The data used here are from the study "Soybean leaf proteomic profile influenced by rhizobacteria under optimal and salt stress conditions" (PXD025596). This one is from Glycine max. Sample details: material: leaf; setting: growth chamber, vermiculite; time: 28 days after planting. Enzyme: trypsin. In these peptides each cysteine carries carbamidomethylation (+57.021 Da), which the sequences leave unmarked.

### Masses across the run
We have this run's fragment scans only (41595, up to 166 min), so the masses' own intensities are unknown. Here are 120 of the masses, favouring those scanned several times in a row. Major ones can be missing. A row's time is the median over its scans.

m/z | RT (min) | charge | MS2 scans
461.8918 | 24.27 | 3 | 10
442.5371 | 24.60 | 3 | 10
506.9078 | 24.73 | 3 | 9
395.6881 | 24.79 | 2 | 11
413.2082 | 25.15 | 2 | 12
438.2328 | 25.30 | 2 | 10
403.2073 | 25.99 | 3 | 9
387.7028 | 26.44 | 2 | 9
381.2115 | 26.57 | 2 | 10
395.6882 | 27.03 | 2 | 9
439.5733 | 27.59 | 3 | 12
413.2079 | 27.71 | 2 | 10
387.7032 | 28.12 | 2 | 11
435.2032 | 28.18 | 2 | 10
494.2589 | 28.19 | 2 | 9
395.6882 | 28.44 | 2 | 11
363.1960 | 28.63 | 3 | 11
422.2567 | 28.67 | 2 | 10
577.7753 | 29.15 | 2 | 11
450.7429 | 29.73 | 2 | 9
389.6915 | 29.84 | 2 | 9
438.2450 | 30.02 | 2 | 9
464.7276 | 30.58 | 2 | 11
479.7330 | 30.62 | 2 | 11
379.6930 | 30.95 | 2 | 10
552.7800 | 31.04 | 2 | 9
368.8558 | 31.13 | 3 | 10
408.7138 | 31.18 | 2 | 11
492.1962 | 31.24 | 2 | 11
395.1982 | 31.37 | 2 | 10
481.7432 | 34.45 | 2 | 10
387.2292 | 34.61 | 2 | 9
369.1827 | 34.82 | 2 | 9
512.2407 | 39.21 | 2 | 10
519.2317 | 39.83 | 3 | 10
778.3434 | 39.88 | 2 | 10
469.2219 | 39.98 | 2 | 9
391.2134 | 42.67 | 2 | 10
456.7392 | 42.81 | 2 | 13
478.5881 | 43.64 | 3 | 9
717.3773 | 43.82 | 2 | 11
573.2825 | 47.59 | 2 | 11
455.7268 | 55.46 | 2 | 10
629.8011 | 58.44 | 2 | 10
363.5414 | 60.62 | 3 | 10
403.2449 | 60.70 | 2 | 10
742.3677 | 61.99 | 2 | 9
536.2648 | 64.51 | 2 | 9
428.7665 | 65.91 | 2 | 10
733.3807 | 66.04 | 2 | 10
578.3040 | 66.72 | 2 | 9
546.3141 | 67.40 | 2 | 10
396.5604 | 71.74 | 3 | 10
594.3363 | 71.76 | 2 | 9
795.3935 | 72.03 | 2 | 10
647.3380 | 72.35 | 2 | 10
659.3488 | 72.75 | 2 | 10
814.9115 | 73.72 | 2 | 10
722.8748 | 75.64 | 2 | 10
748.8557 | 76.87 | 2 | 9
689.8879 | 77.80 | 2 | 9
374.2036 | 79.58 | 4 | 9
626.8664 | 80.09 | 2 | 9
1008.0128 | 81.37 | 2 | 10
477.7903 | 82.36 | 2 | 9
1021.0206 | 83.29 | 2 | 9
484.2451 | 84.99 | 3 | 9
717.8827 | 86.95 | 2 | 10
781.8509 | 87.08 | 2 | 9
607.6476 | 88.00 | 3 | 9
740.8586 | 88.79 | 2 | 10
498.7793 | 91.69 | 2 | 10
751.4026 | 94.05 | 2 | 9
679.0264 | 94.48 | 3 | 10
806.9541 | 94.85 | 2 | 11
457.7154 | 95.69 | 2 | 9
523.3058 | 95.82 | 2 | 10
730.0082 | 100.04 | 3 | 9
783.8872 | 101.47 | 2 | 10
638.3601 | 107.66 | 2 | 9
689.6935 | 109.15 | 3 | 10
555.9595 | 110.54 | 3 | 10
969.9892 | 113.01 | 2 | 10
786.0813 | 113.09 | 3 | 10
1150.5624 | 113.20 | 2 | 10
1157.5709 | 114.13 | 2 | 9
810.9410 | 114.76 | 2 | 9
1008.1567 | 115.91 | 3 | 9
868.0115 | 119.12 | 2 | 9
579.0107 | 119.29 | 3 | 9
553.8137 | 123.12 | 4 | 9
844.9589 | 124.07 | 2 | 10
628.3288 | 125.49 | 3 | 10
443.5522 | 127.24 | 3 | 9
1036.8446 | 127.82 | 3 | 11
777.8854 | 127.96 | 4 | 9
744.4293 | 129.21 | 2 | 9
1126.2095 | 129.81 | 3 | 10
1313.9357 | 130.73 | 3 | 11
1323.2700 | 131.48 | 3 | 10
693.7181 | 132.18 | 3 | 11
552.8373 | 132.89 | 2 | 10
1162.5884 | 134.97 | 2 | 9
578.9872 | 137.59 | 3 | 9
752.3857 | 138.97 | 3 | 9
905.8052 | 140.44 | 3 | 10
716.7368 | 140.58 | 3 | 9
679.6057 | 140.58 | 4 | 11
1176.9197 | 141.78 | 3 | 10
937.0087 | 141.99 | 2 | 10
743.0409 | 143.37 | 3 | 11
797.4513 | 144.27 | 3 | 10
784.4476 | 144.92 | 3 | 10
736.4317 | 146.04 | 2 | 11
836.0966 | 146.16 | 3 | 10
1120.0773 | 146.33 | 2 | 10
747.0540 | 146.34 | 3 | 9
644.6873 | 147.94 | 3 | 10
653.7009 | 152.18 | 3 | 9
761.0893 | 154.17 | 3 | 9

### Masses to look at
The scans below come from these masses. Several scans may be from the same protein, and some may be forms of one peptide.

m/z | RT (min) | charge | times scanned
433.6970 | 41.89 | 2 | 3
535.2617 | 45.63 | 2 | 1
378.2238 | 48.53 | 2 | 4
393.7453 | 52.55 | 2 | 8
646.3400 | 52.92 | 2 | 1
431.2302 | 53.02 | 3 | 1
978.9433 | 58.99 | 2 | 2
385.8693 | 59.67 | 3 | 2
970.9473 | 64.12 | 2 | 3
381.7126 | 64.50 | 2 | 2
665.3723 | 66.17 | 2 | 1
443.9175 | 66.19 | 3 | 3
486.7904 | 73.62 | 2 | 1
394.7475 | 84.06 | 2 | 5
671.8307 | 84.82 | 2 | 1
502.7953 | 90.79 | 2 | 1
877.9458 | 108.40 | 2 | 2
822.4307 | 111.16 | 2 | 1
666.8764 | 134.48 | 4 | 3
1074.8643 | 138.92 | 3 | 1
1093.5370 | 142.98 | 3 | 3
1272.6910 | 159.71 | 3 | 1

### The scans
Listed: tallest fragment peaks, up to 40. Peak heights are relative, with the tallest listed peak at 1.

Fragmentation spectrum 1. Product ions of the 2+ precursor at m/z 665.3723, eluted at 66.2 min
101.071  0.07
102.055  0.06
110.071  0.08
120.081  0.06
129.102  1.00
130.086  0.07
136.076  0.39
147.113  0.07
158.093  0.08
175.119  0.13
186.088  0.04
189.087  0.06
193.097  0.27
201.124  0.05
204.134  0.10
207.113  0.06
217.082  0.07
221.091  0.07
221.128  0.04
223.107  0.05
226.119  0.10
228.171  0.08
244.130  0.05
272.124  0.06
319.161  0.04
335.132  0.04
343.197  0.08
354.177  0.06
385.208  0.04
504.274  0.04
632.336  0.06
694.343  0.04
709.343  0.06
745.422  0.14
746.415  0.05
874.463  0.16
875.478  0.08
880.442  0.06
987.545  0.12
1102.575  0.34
Best match: VKDIELQVTER
Estimated confidence: 0.99
Fragment annotation: 101.07 -> immonium Q; 102.06 -> immonium E; 158.09 -> y1-NH3; 175.12 -> y1; 228.17 -> b2; 343.20 -> b3; 504.27 -> y4; 632.34 -> y5; 745.42 -> y6; 874.46 -> y7; 987.55 -> y8; 1102.58 -> y9

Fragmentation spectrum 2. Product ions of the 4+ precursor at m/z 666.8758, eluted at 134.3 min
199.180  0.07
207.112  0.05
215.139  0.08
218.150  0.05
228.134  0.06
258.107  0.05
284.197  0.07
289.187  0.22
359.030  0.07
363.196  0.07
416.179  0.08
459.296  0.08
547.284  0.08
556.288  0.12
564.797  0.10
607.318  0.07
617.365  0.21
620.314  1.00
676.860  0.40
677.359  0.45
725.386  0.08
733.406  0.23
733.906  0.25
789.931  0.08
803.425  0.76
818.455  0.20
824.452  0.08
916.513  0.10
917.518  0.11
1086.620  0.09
Best match: RLGHNFVGTEQILLGLIGEGTGIAAK
Estimated confidence: 0.99
Fragment annotation: 218.15 -> y2; 258.11 -> int. EQ; 284.20 -> int. LLG; 289.19 -> y3; 363.20 -> b6²⁺; 416.18 -> int. GTEQ; 459.30 -> y5; 547.28 -> b10-H2O²⁺; 556.29 -> b10²⁺; 617.37 -> y7; 620.31 -> b11²⁺; 676.86 -> b12²⁺; 677.36 -> b12²⁺ isotope; 725.39 -> b6; 733.41 -> b13²⁺; 733.91 -> b13²⁺ isotope; 789.93 -> b14²⁺; 803.43 -> y9; 818.46 -> b15²⁺; 824.45 -> b7; 916.51 -> y10; 917.52 -> y10 isotope; 1086.62 -> y12

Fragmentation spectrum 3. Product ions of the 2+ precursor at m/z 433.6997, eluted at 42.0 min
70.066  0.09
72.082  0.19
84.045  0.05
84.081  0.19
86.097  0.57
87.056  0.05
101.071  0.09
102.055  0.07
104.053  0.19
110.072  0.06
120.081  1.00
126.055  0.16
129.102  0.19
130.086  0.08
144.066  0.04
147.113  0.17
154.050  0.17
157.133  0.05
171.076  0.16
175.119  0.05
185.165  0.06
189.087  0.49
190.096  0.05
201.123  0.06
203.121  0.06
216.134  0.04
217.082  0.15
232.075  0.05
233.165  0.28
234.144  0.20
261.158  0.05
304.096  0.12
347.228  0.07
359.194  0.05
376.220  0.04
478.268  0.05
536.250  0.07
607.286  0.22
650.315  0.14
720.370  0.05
Best match: SEGDMLSK
Estimated confidence: 0.99
Fragment annotation: 84.05 -> immonium E-H2O; 84.08 -> immonium K-NH3; 86.10 -> immonium L/I; 102.06 -> immonium E; 104.05 -> immonium M; 129.10 -> y1-H2O; 130.09 -> y1-NH3; 147.11 -> y1; 189.09 -> a2; 216.13 -> y2-H2O; 217.08 -> b2; 234.14 -> y2; 304.10 -> int. GDM; 347.23 -> y3; 478.27 -> y4; 650.32 -> y6
Another precursor seems to contribute: FLACQTK (2+), giving 261.16 -> b2; 376.22 -> y3; 536.25 -> y4; 607.29 -> y5; 720.37 -> y6

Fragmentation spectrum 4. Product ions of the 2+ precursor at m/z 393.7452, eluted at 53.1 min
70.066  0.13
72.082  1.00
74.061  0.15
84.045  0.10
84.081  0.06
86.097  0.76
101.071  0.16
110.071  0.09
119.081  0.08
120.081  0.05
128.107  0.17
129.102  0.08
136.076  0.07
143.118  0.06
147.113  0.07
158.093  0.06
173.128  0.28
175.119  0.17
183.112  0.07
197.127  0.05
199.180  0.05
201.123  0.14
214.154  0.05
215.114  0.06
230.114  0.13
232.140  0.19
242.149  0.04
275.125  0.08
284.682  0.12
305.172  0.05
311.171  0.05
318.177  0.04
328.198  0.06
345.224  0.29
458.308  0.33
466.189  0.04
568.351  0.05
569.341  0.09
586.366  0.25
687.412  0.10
Best match: VTQILGR
Estimated confidence: 0.99
Fragment annotation: 72.08 -> immonium V; 74.06 -> immonium T; 84.05 -> immonium Q-NH3; 86.10 -> immonium L/I; 101.07 -> immonium Q; 158.09 -> y1-NH3; 173.13 -> a2; 175.12 -> y1; 183.11 -> b2-H2O; 201.12 -> b2; 214.15 -> int. QI-CO; 215.11 -> y2-NH3; 230.11 -> int. TQ; 232.14 -> y2; 242.15 -> int. QI; 311.17 -> b3-H2O; 328.20 -> y3-NH3; 345.22 -> y3; 458.31 -> y4; 569.34 -> y5-NH3; 586.37 -> y5; 687.41 -> y6

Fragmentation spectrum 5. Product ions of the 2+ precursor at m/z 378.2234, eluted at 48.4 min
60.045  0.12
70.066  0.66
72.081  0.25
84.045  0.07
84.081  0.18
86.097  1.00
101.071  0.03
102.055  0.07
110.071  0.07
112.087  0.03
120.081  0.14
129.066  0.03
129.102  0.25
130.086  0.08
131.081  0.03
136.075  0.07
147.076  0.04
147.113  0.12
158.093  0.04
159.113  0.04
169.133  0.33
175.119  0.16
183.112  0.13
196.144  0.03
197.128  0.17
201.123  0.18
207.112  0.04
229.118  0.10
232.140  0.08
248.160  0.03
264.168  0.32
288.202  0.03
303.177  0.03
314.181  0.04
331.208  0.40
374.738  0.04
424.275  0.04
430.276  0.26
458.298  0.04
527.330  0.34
Best match: LDPVVGR
Estimated confidence: 0.90
Competing matches: IDPVVGR 0.05
Fragment annotation, taking the likeliest candidate: 70.07 -> immonium P; 72.08 -> immonium V; 86.10 -> immonium L/I; 112.09 -> immonium R-NH3; 158.09 -> y1-NH3; 169.13 -> int. PV-CO; 175.12 -> y1; 197.13 -> int. PV; 201.12 -> a2; 229.12 -> b2; 232.14 -> y2; 264.17 -> y5²⁺; 314.18 -> y3-NH3; 331.21 -> y3; 430.28 -> y4; 527.33 -> y5

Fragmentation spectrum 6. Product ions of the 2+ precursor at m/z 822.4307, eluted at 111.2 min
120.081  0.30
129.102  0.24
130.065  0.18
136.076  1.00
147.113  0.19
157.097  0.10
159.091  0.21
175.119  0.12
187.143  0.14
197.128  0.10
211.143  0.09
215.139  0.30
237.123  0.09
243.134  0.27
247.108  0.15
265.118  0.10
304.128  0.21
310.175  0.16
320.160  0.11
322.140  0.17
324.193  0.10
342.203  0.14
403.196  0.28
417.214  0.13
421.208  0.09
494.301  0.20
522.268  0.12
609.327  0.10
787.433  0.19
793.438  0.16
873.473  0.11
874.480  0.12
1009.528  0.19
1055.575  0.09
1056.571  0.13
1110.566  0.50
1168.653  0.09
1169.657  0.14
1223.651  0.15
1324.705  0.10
Best match: VGYTITTDALDALYK
Estimated confidence: 0.99
Fragment annotation: 129.10 -> a2; 136.08 -> immonium Y; 147.11 -> y1; 157.10 -> b2; 187.14 -> int. TI-CO; 197.13 -> int. TI-H2O; 215.14 -> int. TI; 237.12 -> int. YT-CO; 247.11 -> int. YT-H2O; 265.12 -> int. YT; 304.13 -> int. GYT-H2O; 310.18 -> y2; 320.16 -> b3; 322.14 -> int. GYT; 403.20 -> b4-H2O; 421.21 -> b4; 494.30 -> y4; 609.33 -> y5; 793.44 -> y7; 1009.53 -> y9; 1110.57 -> y10; 1223.65 -> y11; 1324.71 -> y12

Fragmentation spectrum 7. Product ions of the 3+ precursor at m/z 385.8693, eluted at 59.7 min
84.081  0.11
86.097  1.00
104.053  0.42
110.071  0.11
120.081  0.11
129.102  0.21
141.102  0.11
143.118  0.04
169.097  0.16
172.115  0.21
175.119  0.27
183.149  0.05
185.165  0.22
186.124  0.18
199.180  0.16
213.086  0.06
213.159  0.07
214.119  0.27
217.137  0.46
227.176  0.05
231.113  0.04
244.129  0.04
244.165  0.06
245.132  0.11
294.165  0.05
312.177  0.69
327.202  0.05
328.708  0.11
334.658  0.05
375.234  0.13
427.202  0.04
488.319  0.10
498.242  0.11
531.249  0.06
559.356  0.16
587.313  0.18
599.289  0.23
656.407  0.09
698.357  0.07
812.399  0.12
Best match: MLVNVTADHR
Estimated confidence: 0.99
Fragment annotation: 86.10 -> immonium L/I; 104.05 -> immonium M; 110.07 -> immonium H; 175.12 -> y1; 185.17 -> int. LV-CO; 186.12 -> int. VN-CO; 213.16 -> int. LV; 214.12 -> int. VN; 217.14 -> a2; 245.13 -> b2; 294.17 -> y2-H2O; 312.18 -> y2; 327.20 -> int. LVN; 427.20 -> y3; 498.24 -> y4; 599.29 -> y5; 698.36 -> y6; 812.40 -> y7

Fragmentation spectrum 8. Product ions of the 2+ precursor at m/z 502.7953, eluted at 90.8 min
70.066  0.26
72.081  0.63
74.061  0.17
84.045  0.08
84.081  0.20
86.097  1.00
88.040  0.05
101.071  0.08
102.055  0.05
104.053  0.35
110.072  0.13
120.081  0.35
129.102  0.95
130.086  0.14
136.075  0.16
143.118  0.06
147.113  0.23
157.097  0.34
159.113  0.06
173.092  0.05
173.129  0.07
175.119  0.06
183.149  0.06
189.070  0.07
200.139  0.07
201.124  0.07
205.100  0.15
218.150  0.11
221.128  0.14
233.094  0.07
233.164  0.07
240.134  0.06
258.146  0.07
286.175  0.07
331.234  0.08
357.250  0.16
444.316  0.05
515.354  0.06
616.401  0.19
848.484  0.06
Best match: GVTMTAILAK
Estimated confidence: 0.70
Competing matches: GVTMTALLAK 0.30
Fragment annotation, taking the likeliest candidate: 72.08 -> immonium V; 74.06 -> immonium T; 84.08 -> immonium K-NH3; 86.10 -> immonium L/I; 104.05 -> immonium M; 129.10 -> a2; 130.09 -> y1-NH3; 147.11 -> y1; 157.10 -> b2; 173.09 -> int. TA; 200.14 -> y2-H2O; 201.12 -> y2-NH3; 205.10 -> int. TM-CO; 218.15 -> y2; 233.09 -> int. TM; 240.13 -> b3-H2O; 258.15 -> b3; 286.18 -> int. TAI; 331.23 -> y3; 444.32 -> y4; 515.35 -> y5; 616.40 -> y6; 848.48 -> y8

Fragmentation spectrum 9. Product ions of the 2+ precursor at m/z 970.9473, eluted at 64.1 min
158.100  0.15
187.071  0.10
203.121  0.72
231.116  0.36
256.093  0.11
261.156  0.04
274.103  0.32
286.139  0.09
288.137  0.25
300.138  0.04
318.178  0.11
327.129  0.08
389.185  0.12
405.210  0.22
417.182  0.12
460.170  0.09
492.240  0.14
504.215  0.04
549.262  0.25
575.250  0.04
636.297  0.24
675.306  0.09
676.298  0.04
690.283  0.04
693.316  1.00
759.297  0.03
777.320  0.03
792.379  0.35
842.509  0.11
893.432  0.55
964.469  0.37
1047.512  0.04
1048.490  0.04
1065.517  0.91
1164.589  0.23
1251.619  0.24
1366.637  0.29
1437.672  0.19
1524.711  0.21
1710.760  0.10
Best match: MVGESADSVTATVGSGSSGNK
Estimated confidence: 0.99
Fragment annotation: 187.07 -> int. GE; 203.12 -> a2; 231.12 -> b2; 256.09 -> int. GES-H2O; 261.16 -> y2; 274.10 -> int. GES; 286.14 -> int. VGE; 288.14 -> b3; 318.18 -> y3; 389.19 -> a4; 405.21 -> y4; 417.18 -> b4; 492.24 -> y5; 504.22 -> b5; 549.26 -> y6; 575.25 -> b6; 636.30 -> y7; 675.31 -> y8-H2O; 676.30 -> y8-NH3; 690.28 -> b7; 693.32 -> y8; 759.30 -> b8-H2O; 792.38 -> y9; 893.43 -> y10; 964.47 -> y11; 1047.51 -> y12-H2O; 1048.49 -> y12-NH3; 1065.52 -> y12; 1164.59 -> y13; 1251.62 -> y14; 1366.64 -> y15; 1437.67 -> y16; 1524.71 -> y17; 1710.76 -> y19

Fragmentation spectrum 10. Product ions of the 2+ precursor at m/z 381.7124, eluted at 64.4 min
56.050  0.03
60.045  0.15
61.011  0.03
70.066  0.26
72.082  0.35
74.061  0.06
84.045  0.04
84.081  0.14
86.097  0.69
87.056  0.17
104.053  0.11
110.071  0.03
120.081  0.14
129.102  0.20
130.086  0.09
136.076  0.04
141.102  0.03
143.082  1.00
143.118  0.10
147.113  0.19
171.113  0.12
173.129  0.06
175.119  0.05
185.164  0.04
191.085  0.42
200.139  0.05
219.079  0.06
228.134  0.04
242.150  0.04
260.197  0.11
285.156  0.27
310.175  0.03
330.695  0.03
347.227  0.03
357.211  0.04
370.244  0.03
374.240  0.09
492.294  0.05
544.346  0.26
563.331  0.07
Best match: SMGINLK
Estimated confidence: 0.98
Fragment annotation: 60.05 -> a1; 84.08 -> immonium K-NH3; 86.10 -> immonium L/I; 87.06 -> immonium N; 104.05 -> immonium M; 129.10 -> y1-H2O; 130.09 -> y1-NH3; 147.11 -> y1; 191.09 -> a2; 219.08 -> b2; 260.20 -> y2; 285.16 -> int. GIN; 357.21 -> y3-NH3; 374.24 -> y3; 544.35 -> y5

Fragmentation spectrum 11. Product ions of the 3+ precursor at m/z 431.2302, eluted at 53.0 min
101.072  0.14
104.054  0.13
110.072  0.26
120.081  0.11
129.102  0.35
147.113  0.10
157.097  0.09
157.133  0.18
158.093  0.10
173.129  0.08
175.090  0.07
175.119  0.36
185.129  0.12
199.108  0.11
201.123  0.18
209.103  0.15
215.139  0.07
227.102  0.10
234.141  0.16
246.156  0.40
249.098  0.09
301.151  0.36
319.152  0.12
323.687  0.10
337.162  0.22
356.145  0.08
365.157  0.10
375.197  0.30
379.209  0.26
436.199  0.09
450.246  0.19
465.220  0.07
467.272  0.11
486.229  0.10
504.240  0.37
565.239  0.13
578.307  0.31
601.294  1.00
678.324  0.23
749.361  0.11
Best match: LQHAQLPEEAR
Estimated confidence: 0.99
Fragment annotation: 101.07 -> immonium Q; 110.07 -> immonium H; 158.09 -> y1-NH3; 175.12 -> y1; 199.11 -> int. PE-CO; 209.10 -> int. HA; 227.10 -> int. PE; 246.16 -> y2; 301.15 -> y5²⁺; 337.16 -> int. QHA; 356.15 -> int. PEE; 375.20 -> y3; 379.21 -> b3; 450.25 -> b4; 465.22 -> int. QHAQ; 486.23 -> y4-H2O; 504.24 -> y4; 578.31 -> b5; 601.29 -> y5

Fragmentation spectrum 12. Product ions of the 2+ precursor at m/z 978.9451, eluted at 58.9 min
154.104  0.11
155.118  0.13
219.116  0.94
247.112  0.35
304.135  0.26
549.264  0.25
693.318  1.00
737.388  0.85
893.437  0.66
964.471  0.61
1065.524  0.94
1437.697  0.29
Compared with scan 9, this peptide measures about 16.00 Da heavier. Recurring here: scan 9's y6, y8, y10, y11, y12 and y16. Moved by the same mass: scan 9's b2 to 247.11, b3 to 304.14.
Best match: M(ox)VGESADSVTATVGSGSSGNK
Estimated confidence: 0.90
Fragment annotation: 219.12 -> a2; 247.11 -> b2; 304.14 -> b3; 549.26 -> y6; 693.32 -> y8; 893.44 -> y10; 964.47 -> y11; 1065.52 -> y12; 1437.70 -> y16

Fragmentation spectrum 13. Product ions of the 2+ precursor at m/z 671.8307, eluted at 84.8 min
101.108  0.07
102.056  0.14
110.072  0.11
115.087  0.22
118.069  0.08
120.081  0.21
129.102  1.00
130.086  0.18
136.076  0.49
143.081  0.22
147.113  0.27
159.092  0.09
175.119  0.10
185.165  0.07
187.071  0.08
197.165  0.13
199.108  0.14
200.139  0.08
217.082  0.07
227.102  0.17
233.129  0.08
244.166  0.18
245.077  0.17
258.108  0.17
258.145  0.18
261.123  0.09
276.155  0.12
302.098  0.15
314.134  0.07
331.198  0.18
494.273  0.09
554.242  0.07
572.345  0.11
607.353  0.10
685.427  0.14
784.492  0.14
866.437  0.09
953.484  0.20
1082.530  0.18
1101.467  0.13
Best match: KIGFDLDYDEK
Estimated confidence: 0.90
Fragment annotation: 101.11 -> a1; 102.06 -> immonium E; 120.08 -> immonium F; 129.10 -> y1-H2O; 130.09 -> y1-NH3; 136.08 -> immonium Y; 147.11 -> y1; 258.15 -> y2-H2O; 276.16 -> y2; 554.24 -> y4; 1101.47 -> y9
Another precursor seems to contribute: AADEGLVIIQSPK (2+), giving 143.08 -> b2; 244.17 -> y2; 258.11 -> b3; 331.20 -> y3; 572.35 -> y5; 685.43 -> y6; 784.49 -> y7

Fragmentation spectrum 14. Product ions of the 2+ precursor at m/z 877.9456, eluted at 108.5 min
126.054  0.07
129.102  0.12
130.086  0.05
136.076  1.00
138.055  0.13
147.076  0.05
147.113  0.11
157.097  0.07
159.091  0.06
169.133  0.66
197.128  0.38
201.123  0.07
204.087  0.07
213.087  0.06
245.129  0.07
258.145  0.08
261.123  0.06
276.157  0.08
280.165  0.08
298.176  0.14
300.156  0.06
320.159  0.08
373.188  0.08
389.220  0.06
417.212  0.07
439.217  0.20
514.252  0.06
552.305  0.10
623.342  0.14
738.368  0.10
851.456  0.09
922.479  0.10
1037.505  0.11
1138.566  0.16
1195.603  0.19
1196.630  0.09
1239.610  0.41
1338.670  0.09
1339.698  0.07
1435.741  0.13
Best match: VGYPVTTDALDALYEK
Estimated confidence: 0.99
Fragment annotation: 129.10 -> a2; 130.09 -> y1-NH3; 136.08 -> immonium Y; 147.11 -> y1; 157.10 -> b2; 169.13 -> int. PV-CO; 197.13 -> int. PV; 201.12 -> int. VT; 258.15 -> y2-H2O; 261.12 -> int. YP; 276.16 -> y2; 280.17 -> int. PVT-H2O; 298.18 -> int. PVT; 300.16 -> int. DAL; 320.16 -> b3; 389.22 -> a4; 417.21 -> b4; 439.22 -> y3; 514.25 -> int. PVTTD; 552.31 -> y4; 623.34 -> y5; 738.37 -> y6; 851.46 -> y7; 922.48 -> y8; 1037.51 -> y9; 1138.57 -> y10; 1239.61 -> y11; 1338.67 -> y12; 1435.74 -> y13

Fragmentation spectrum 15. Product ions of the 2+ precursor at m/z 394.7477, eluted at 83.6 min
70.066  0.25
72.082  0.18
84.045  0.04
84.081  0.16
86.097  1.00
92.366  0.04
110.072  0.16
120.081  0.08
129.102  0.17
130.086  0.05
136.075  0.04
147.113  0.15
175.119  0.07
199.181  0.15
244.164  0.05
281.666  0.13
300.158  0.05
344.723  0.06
Best match: KTITTPK
Estimated confidence: 0.85
Fragment annotation: 70.07 -> immonium P; 84.08 -> immonium K-NH3; 86.10 -> immonium L/I; 129.10 -> y1-H2O; 130.09 -> y1-NH3; 147.11 -> y1; 244.16 -> y2; 300.16 -> int. TTP

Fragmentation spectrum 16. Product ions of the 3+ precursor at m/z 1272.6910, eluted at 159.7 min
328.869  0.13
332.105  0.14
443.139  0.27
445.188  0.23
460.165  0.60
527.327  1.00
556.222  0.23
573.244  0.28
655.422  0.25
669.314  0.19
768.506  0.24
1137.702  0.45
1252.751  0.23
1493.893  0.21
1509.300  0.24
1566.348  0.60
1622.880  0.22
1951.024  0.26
Best match: QSDEIILFIDEVHTLIGAGAAEGAIDAANILKPALAR
Estimated confidence: 0.90
Fragment annotation: 332.11 -> int. SDE; 443.14 -> b4-NH3; 445.19 -> int. SDEI; 460.17 -> b4; 527.33 -> y5; 556.22 -> b5-NH3; 573.24 -> b5; 655.42 -> y6; 669.31 -> b6-NH3; 768.51 -> y7; 1137.70 -> y11; 1509.30 -> y30²⁺

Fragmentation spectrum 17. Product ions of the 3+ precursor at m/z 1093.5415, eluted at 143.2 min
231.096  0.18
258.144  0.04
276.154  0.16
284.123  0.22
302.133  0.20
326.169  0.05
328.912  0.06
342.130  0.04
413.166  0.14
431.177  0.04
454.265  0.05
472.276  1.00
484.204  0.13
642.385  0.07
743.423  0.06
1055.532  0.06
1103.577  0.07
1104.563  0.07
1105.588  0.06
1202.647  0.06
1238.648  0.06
Best match: AETEAGDEGPIVTEADIQHIVSSWTGIPVEK
Estimated confidence: 0.90
Fragment annotation: 231.10 -> int. ET; 258.14 -> y2-H2O; 276.15 -> y2; 284.12 -> b3-H2O; 302.13 -> b3; 326.17 -> int. PVE; 413.17 -> b4-H2O; 431.18 -> b4; 454.27 -> y4-H2O; 472.28 -> y4; 484.20 -> b5-H2O; 642.39 -> y6; 743.42 -> y7; 1055.53 -> y19²⁺; 1103.58 -> y10; 1202.65 -> y11; 1238.65 -> y23²⁺

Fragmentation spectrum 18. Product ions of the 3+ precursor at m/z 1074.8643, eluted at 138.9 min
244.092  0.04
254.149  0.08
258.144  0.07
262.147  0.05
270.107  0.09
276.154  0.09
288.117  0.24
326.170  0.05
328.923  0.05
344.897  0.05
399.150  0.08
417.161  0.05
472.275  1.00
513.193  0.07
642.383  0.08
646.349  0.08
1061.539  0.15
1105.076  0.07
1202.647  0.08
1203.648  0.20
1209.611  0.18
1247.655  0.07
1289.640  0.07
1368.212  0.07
Best match: AESEAGDASPVVTEADIQHIVSSWTGIPVEK
Estimated confidence: 0.90
Fragment annotation: 244.09 -> int. AGD; 258.14 -> y2-H2O; 270.11 -> b3-H2O; 276.15 -> y2; 288.12 -> b3; 326.17 -> int. PVE; 399.15 -> b4-H2O; 417.16 -> b4; 472.28 -> y4; 642.38 -> y6; 1105.08 -> y20²⁺; 1202.65 -> y11; 1368.21 -> y26²⁺

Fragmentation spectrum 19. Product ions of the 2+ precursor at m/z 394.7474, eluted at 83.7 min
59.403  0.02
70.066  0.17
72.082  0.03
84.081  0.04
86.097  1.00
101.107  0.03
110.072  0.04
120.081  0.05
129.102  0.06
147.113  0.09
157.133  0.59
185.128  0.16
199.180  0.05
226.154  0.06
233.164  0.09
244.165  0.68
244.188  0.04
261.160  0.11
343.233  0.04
Best match: KTITTPK
Estimated confidence: 0.85
Fragment annotation: 70.07 -> immonium P; 84.08 -> immonium K-NH3; 86.10 -> immonium L/I; 101.11 -> a1; 129.10 -> y1-H2O; 147.11 -> y1; 226.15 -> y2-H2O; 244.17 -> y2; 343.23 -> b3

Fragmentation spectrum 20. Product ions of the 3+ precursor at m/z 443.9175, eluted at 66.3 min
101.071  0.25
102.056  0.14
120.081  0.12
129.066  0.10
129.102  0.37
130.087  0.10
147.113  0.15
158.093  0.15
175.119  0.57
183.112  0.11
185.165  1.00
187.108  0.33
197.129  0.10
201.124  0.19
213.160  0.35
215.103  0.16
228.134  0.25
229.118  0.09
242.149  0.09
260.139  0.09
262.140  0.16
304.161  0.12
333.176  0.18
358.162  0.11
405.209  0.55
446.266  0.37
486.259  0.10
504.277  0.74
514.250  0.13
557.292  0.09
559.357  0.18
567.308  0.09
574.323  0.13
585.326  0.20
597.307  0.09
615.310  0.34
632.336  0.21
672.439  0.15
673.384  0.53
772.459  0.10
Same neutral mass as scan 1, at another charge and at about the same time. Recurring here: that scan's y1, y4 and y5.
Best match: VKDIELQVTER
Estimated confidence: 0.98
Fragment annotation: 101.07 -> immonium Q; 102.06 -> immonium E; 158.09 -> y1-NH3; 175.12 -> y1; 304.16 -> y2; 358.16 -> int. DIE; 405.21 -> y3; 486.26 -> int. KDIE; 504.28 -> y4; 567.31 -> b5-H2O; 585.33 -> b5; 615.31 -> y5-NH3; 632.34 -> y5
Another precursor seems to contribute: LVVQLADK (2+), giving 147.11 -> y1; 213.16 -> b2; 262.14 -> y2; 333.18 -> y3; 574.32 -> y5; 673.38 -> y6; 772.46 -> y7

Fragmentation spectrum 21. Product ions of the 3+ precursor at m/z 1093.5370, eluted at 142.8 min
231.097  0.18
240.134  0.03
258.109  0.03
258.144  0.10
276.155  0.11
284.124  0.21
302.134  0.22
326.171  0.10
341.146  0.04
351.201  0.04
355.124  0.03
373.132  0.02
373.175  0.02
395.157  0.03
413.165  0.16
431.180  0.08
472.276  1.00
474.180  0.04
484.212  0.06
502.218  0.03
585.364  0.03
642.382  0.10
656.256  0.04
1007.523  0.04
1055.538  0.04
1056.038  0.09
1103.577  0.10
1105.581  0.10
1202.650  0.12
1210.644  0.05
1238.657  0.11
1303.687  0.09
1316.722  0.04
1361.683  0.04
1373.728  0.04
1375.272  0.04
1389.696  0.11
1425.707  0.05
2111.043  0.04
Same precursor as scan 17 and at about the same time. Recurring here: that scan's b4, y2, y4, y6, y10, y11, y19²⁺ and y23²⁺.
Best match: AETEAGDEGPIVTEADIQHIVSSWTGIPVEK
Estimated confidence: 0.90
Fragment annotation: 231.10 -> int. ET; 258.11 -> int. EAG; 258.14 -> y2-H2O; 276.16 -> y2; 284.12 -> b3-H2O; 302.13 -> b3; 326.17 -> int. PVE; 373.13 -> int. EAGD; 413.17 -> b4-H2O; 431.18 -> b4; 472.28 -> y4; 484.21 -> b5-H2O; 502.22 -> b5; 585.36 -> y5; 642.38 -> y6; 656.26 -> b7-H2O; 1055.54 -> y19²⁺; 1056.04 -> y19²⁺ isotope; 1103.58 -> y10; 1202.65 -> y11; 1238.66 -> y23²⁺

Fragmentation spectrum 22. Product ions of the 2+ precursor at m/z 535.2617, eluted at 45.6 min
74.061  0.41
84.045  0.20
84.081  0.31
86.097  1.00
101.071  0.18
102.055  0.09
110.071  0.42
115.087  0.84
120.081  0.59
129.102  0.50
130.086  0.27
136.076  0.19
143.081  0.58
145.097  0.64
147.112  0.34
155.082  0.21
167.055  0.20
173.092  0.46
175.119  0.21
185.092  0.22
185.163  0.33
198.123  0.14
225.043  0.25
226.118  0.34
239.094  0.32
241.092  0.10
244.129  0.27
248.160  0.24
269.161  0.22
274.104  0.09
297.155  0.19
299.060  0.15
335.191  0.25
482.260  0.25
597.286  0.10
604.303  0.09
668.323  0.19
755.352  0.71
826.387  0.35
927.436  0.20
Best match: AATASADFSTK
Estimated confidence: 0.99
Fragment annotation: 74.06 -> immonium T; 84.08 -> immonium K-NH3; 115.09 -> a2; 120.08 -> immonium F; 129.10 -> y1-H2O; 130.09 -> y1-NH3; 143.08 -> b2; 145.10 -> int. AT-CO; 147.11 -> y1; 155.08 -> int. AT-H2O; 173.09 -> int. AT; 226.12 -> b3-H2O; 244.13 -> b3; 248.16 -> y2; 274.10 -> int. SAD; 297.16 -> b4-H2O; 335.19 -> y3; 482.26 -> y4; 597.29 -> y5; 668.32 -> y6; 755.35 -> y7; 826.39 -> y8; 927.44 -> y9

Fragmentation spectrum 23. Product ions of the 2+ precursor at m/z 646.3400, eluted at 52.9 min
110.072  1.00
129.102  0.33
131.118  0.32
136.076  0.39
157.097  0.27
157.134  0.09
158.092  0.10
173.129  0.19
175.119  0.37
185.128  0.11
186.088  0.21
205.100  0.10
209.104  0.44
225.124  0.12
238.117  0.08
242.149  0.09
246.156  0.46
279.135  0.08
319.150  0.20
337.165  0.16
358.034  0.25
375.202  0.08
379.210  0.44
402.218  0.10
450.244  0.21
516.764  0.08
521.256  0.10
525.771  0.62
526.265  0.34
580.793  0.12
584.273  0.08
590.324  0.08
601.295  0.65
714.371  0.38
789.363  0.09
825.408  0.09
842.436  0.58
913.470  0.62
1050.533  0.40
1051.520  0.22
Same neutral mass as scan 11, at another charge and at about the same time. The peaks in common include scan 11's b3, b4, y1, y2, y3 and y5.
Best match: LQHAQLPEEAR
Estimated confidence: 0.99
Fragment annotation: 110.07 -> immonium H; 158.09 -> y1-NH3; 175.12 -> y1; 209.10 -> int. HA; 225.12 -> b2-NH3; 242.15 -> b2; 246.16 -> y2; 337.17 -> int. QHA; 375.20 -> y3; 379.21 -> b3; 450.24 -> b4; 516.76 -> y9-H2O²⁺; 525.77 -> y9²⁺; 580.79 -> y10-H2O²⁺; 584.27 -> y5-NH3; 601.30 -> y5; 714.37 -> y6; 825.41 -> y7-NH3; 842.44 -> y7; 913.47 -> y8; 1050.53 -> y9

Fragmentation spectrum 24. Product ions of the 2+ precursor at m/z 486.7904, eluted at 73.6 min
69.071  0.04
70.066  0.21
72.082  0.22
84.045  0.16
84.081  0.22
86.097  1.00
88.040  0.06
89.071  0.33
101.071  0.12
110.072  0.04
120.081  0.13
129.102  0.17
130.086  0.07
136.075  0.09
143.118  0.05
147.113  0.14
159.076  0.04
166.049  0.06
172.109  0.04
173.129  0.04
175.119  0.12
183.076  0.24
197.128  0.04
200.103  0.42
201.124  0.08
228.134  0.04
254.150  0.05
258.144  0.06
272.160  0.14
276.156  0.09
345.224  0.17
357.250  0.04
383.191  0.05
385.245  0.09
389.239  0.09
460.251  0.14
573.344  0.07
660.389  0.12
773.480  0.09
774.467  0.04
Best match: AQISALIEK
Estimated confidence: 0.99
Fragment annotation: 84.05 -> immonium E-H2O; 84.08 -> immonium K-NH3; 86.10 -> immonium L/I; 101.07 -> immonium Q; 129.10 -> y1-H2O; 130.09 -> y1-NH3; 147.11 -> y1; 159.08 -> int. SA; 172.11 -> a2; 173.13 -> int. IS-CO; 183.08 -> b2-NH3; 200.10 -> b2; 201.12 -> int. IS; 254.15 -> int. ISA-H2O; 258.14 -> y2-H2O; 272.16 -> int. ISA; 276.16 -> y2; 383.19 -> b4-NH3; 385.25 -> int. ISAL; 389.24 -> y3; 660.39 -> y6; 773.48 -> y7

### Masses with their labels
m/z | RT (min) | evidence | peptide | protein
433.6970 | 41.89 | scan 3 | SEGDMLSK | Dihydrolipoamide acetyltransferase component of pyruvate dehydrogenase complex (I1NFH4)
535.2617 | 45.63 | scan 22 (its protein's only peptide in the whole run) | AATASADFSTK | Serine-threonine kinase receptor-associated protein (I1K1C9) (rests on one peptide)
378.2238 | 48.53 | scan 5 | LDPVVGR | Clp R domain-containing protein (I1KBY3)
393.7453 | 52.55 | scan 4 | VTQILGR | Clp R domain-containing protein (I1KBY3)
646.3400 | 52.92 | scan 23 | LQHAQLPEEAR | Clp R domain-containing protein (I1KBY3)
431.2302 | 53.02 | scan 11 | LQHAQLPEEAR | Clp R domain-containing protein (I1KBY3)
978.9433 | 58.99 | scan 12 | M(ox)VGESADSVTATVGSGSSGNK | Clp R domain-containing protein (I1KBY3)
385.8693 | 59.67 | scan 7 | MLVNVTADHR | Dihydrolipoamide acetyltransferase component of pyruvate dehydrogenase complex (I1NFH4)
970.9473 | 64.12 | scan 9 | MVGESADSVTATVGSGSSGNK | Clp R domain-containing protein (I1KBY3)
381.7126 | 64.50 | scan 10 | SMGINLK | Clp R domain-containing protein (I1KBY3)
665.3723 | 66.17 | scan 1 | VKDIELQVTER | Clp R domain-containing protein (I1KBY3)
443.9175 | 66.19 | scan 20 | VKDIELQVTER | Clp R domain-containing protein (I1KBY3)
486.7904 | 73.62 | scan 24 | AQISALIEK | a variant or close relative of Clp R domain-containing protein (I1KBY3)
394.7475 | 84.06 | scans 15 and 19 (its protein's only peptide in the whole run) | KTITTPK | Protein kinase domain-containing protein (I1LWU2) (rests on one peptide)
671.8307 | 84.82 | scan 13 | KIGFDLDYDEK | Clp R domain-containing protein (I1KBY3)
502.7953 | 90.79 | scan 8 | GVTMTAILAK (I or L uncertain) | Dihydrolipoamide acetyltransferase component of pyruvate dehydrogenase complex (I1NFH4)
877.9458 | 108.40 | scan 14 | VGYPVTTDALDALYEK | Dihydrolipoamide acetyltransferase component of pyruvate dehydrogenase complex (I1NFH4)
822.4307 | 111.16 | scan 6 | VGYTITTDALDALYK | a variant or close relative of Dihydrolipoamide acetyltransferase component of pyruvate dehydrogenase complex (I1NFH4)
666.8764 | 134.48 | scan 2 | RLGHNFVGTEQILLGLIGEGTGIAAK | Clp R domain-containing protein (I1KBY3)
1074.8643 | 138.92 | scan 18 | AESEAGDASPVVTEADIQHIVSSWTGIPVEK | a variant or close relative of Clp R domain-containing protein (I1KBY3)
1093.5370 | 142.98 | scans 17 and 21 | AETEAGDEGPIVTEADIQHIVSSWTGIPVEK | Clp R domain-containing protein (I1KBY3)
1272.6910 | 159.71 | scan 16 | QSDEIILFIDEVHTLIGAGAAEGAIDAANILKPALAR | Clp R domain-containing protein (I1KBY3)

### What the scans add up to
- Scans 1, 2, 4, 5, 9, 10, 11, 12, 13, 16, 17, 18, 20, 21, 23 and 24: 12 peptides of Clp R domain-containing protein (LOC100804035, I1KBY3) or of its close relatives.
- Scans 3, 6, 7, 8 and 14: 5 peptides of Dihydrolipoamide acetyltransferase component of pyruvate dehydrogenase complex (LOC100813087, I1NFH4) or of its close relatives.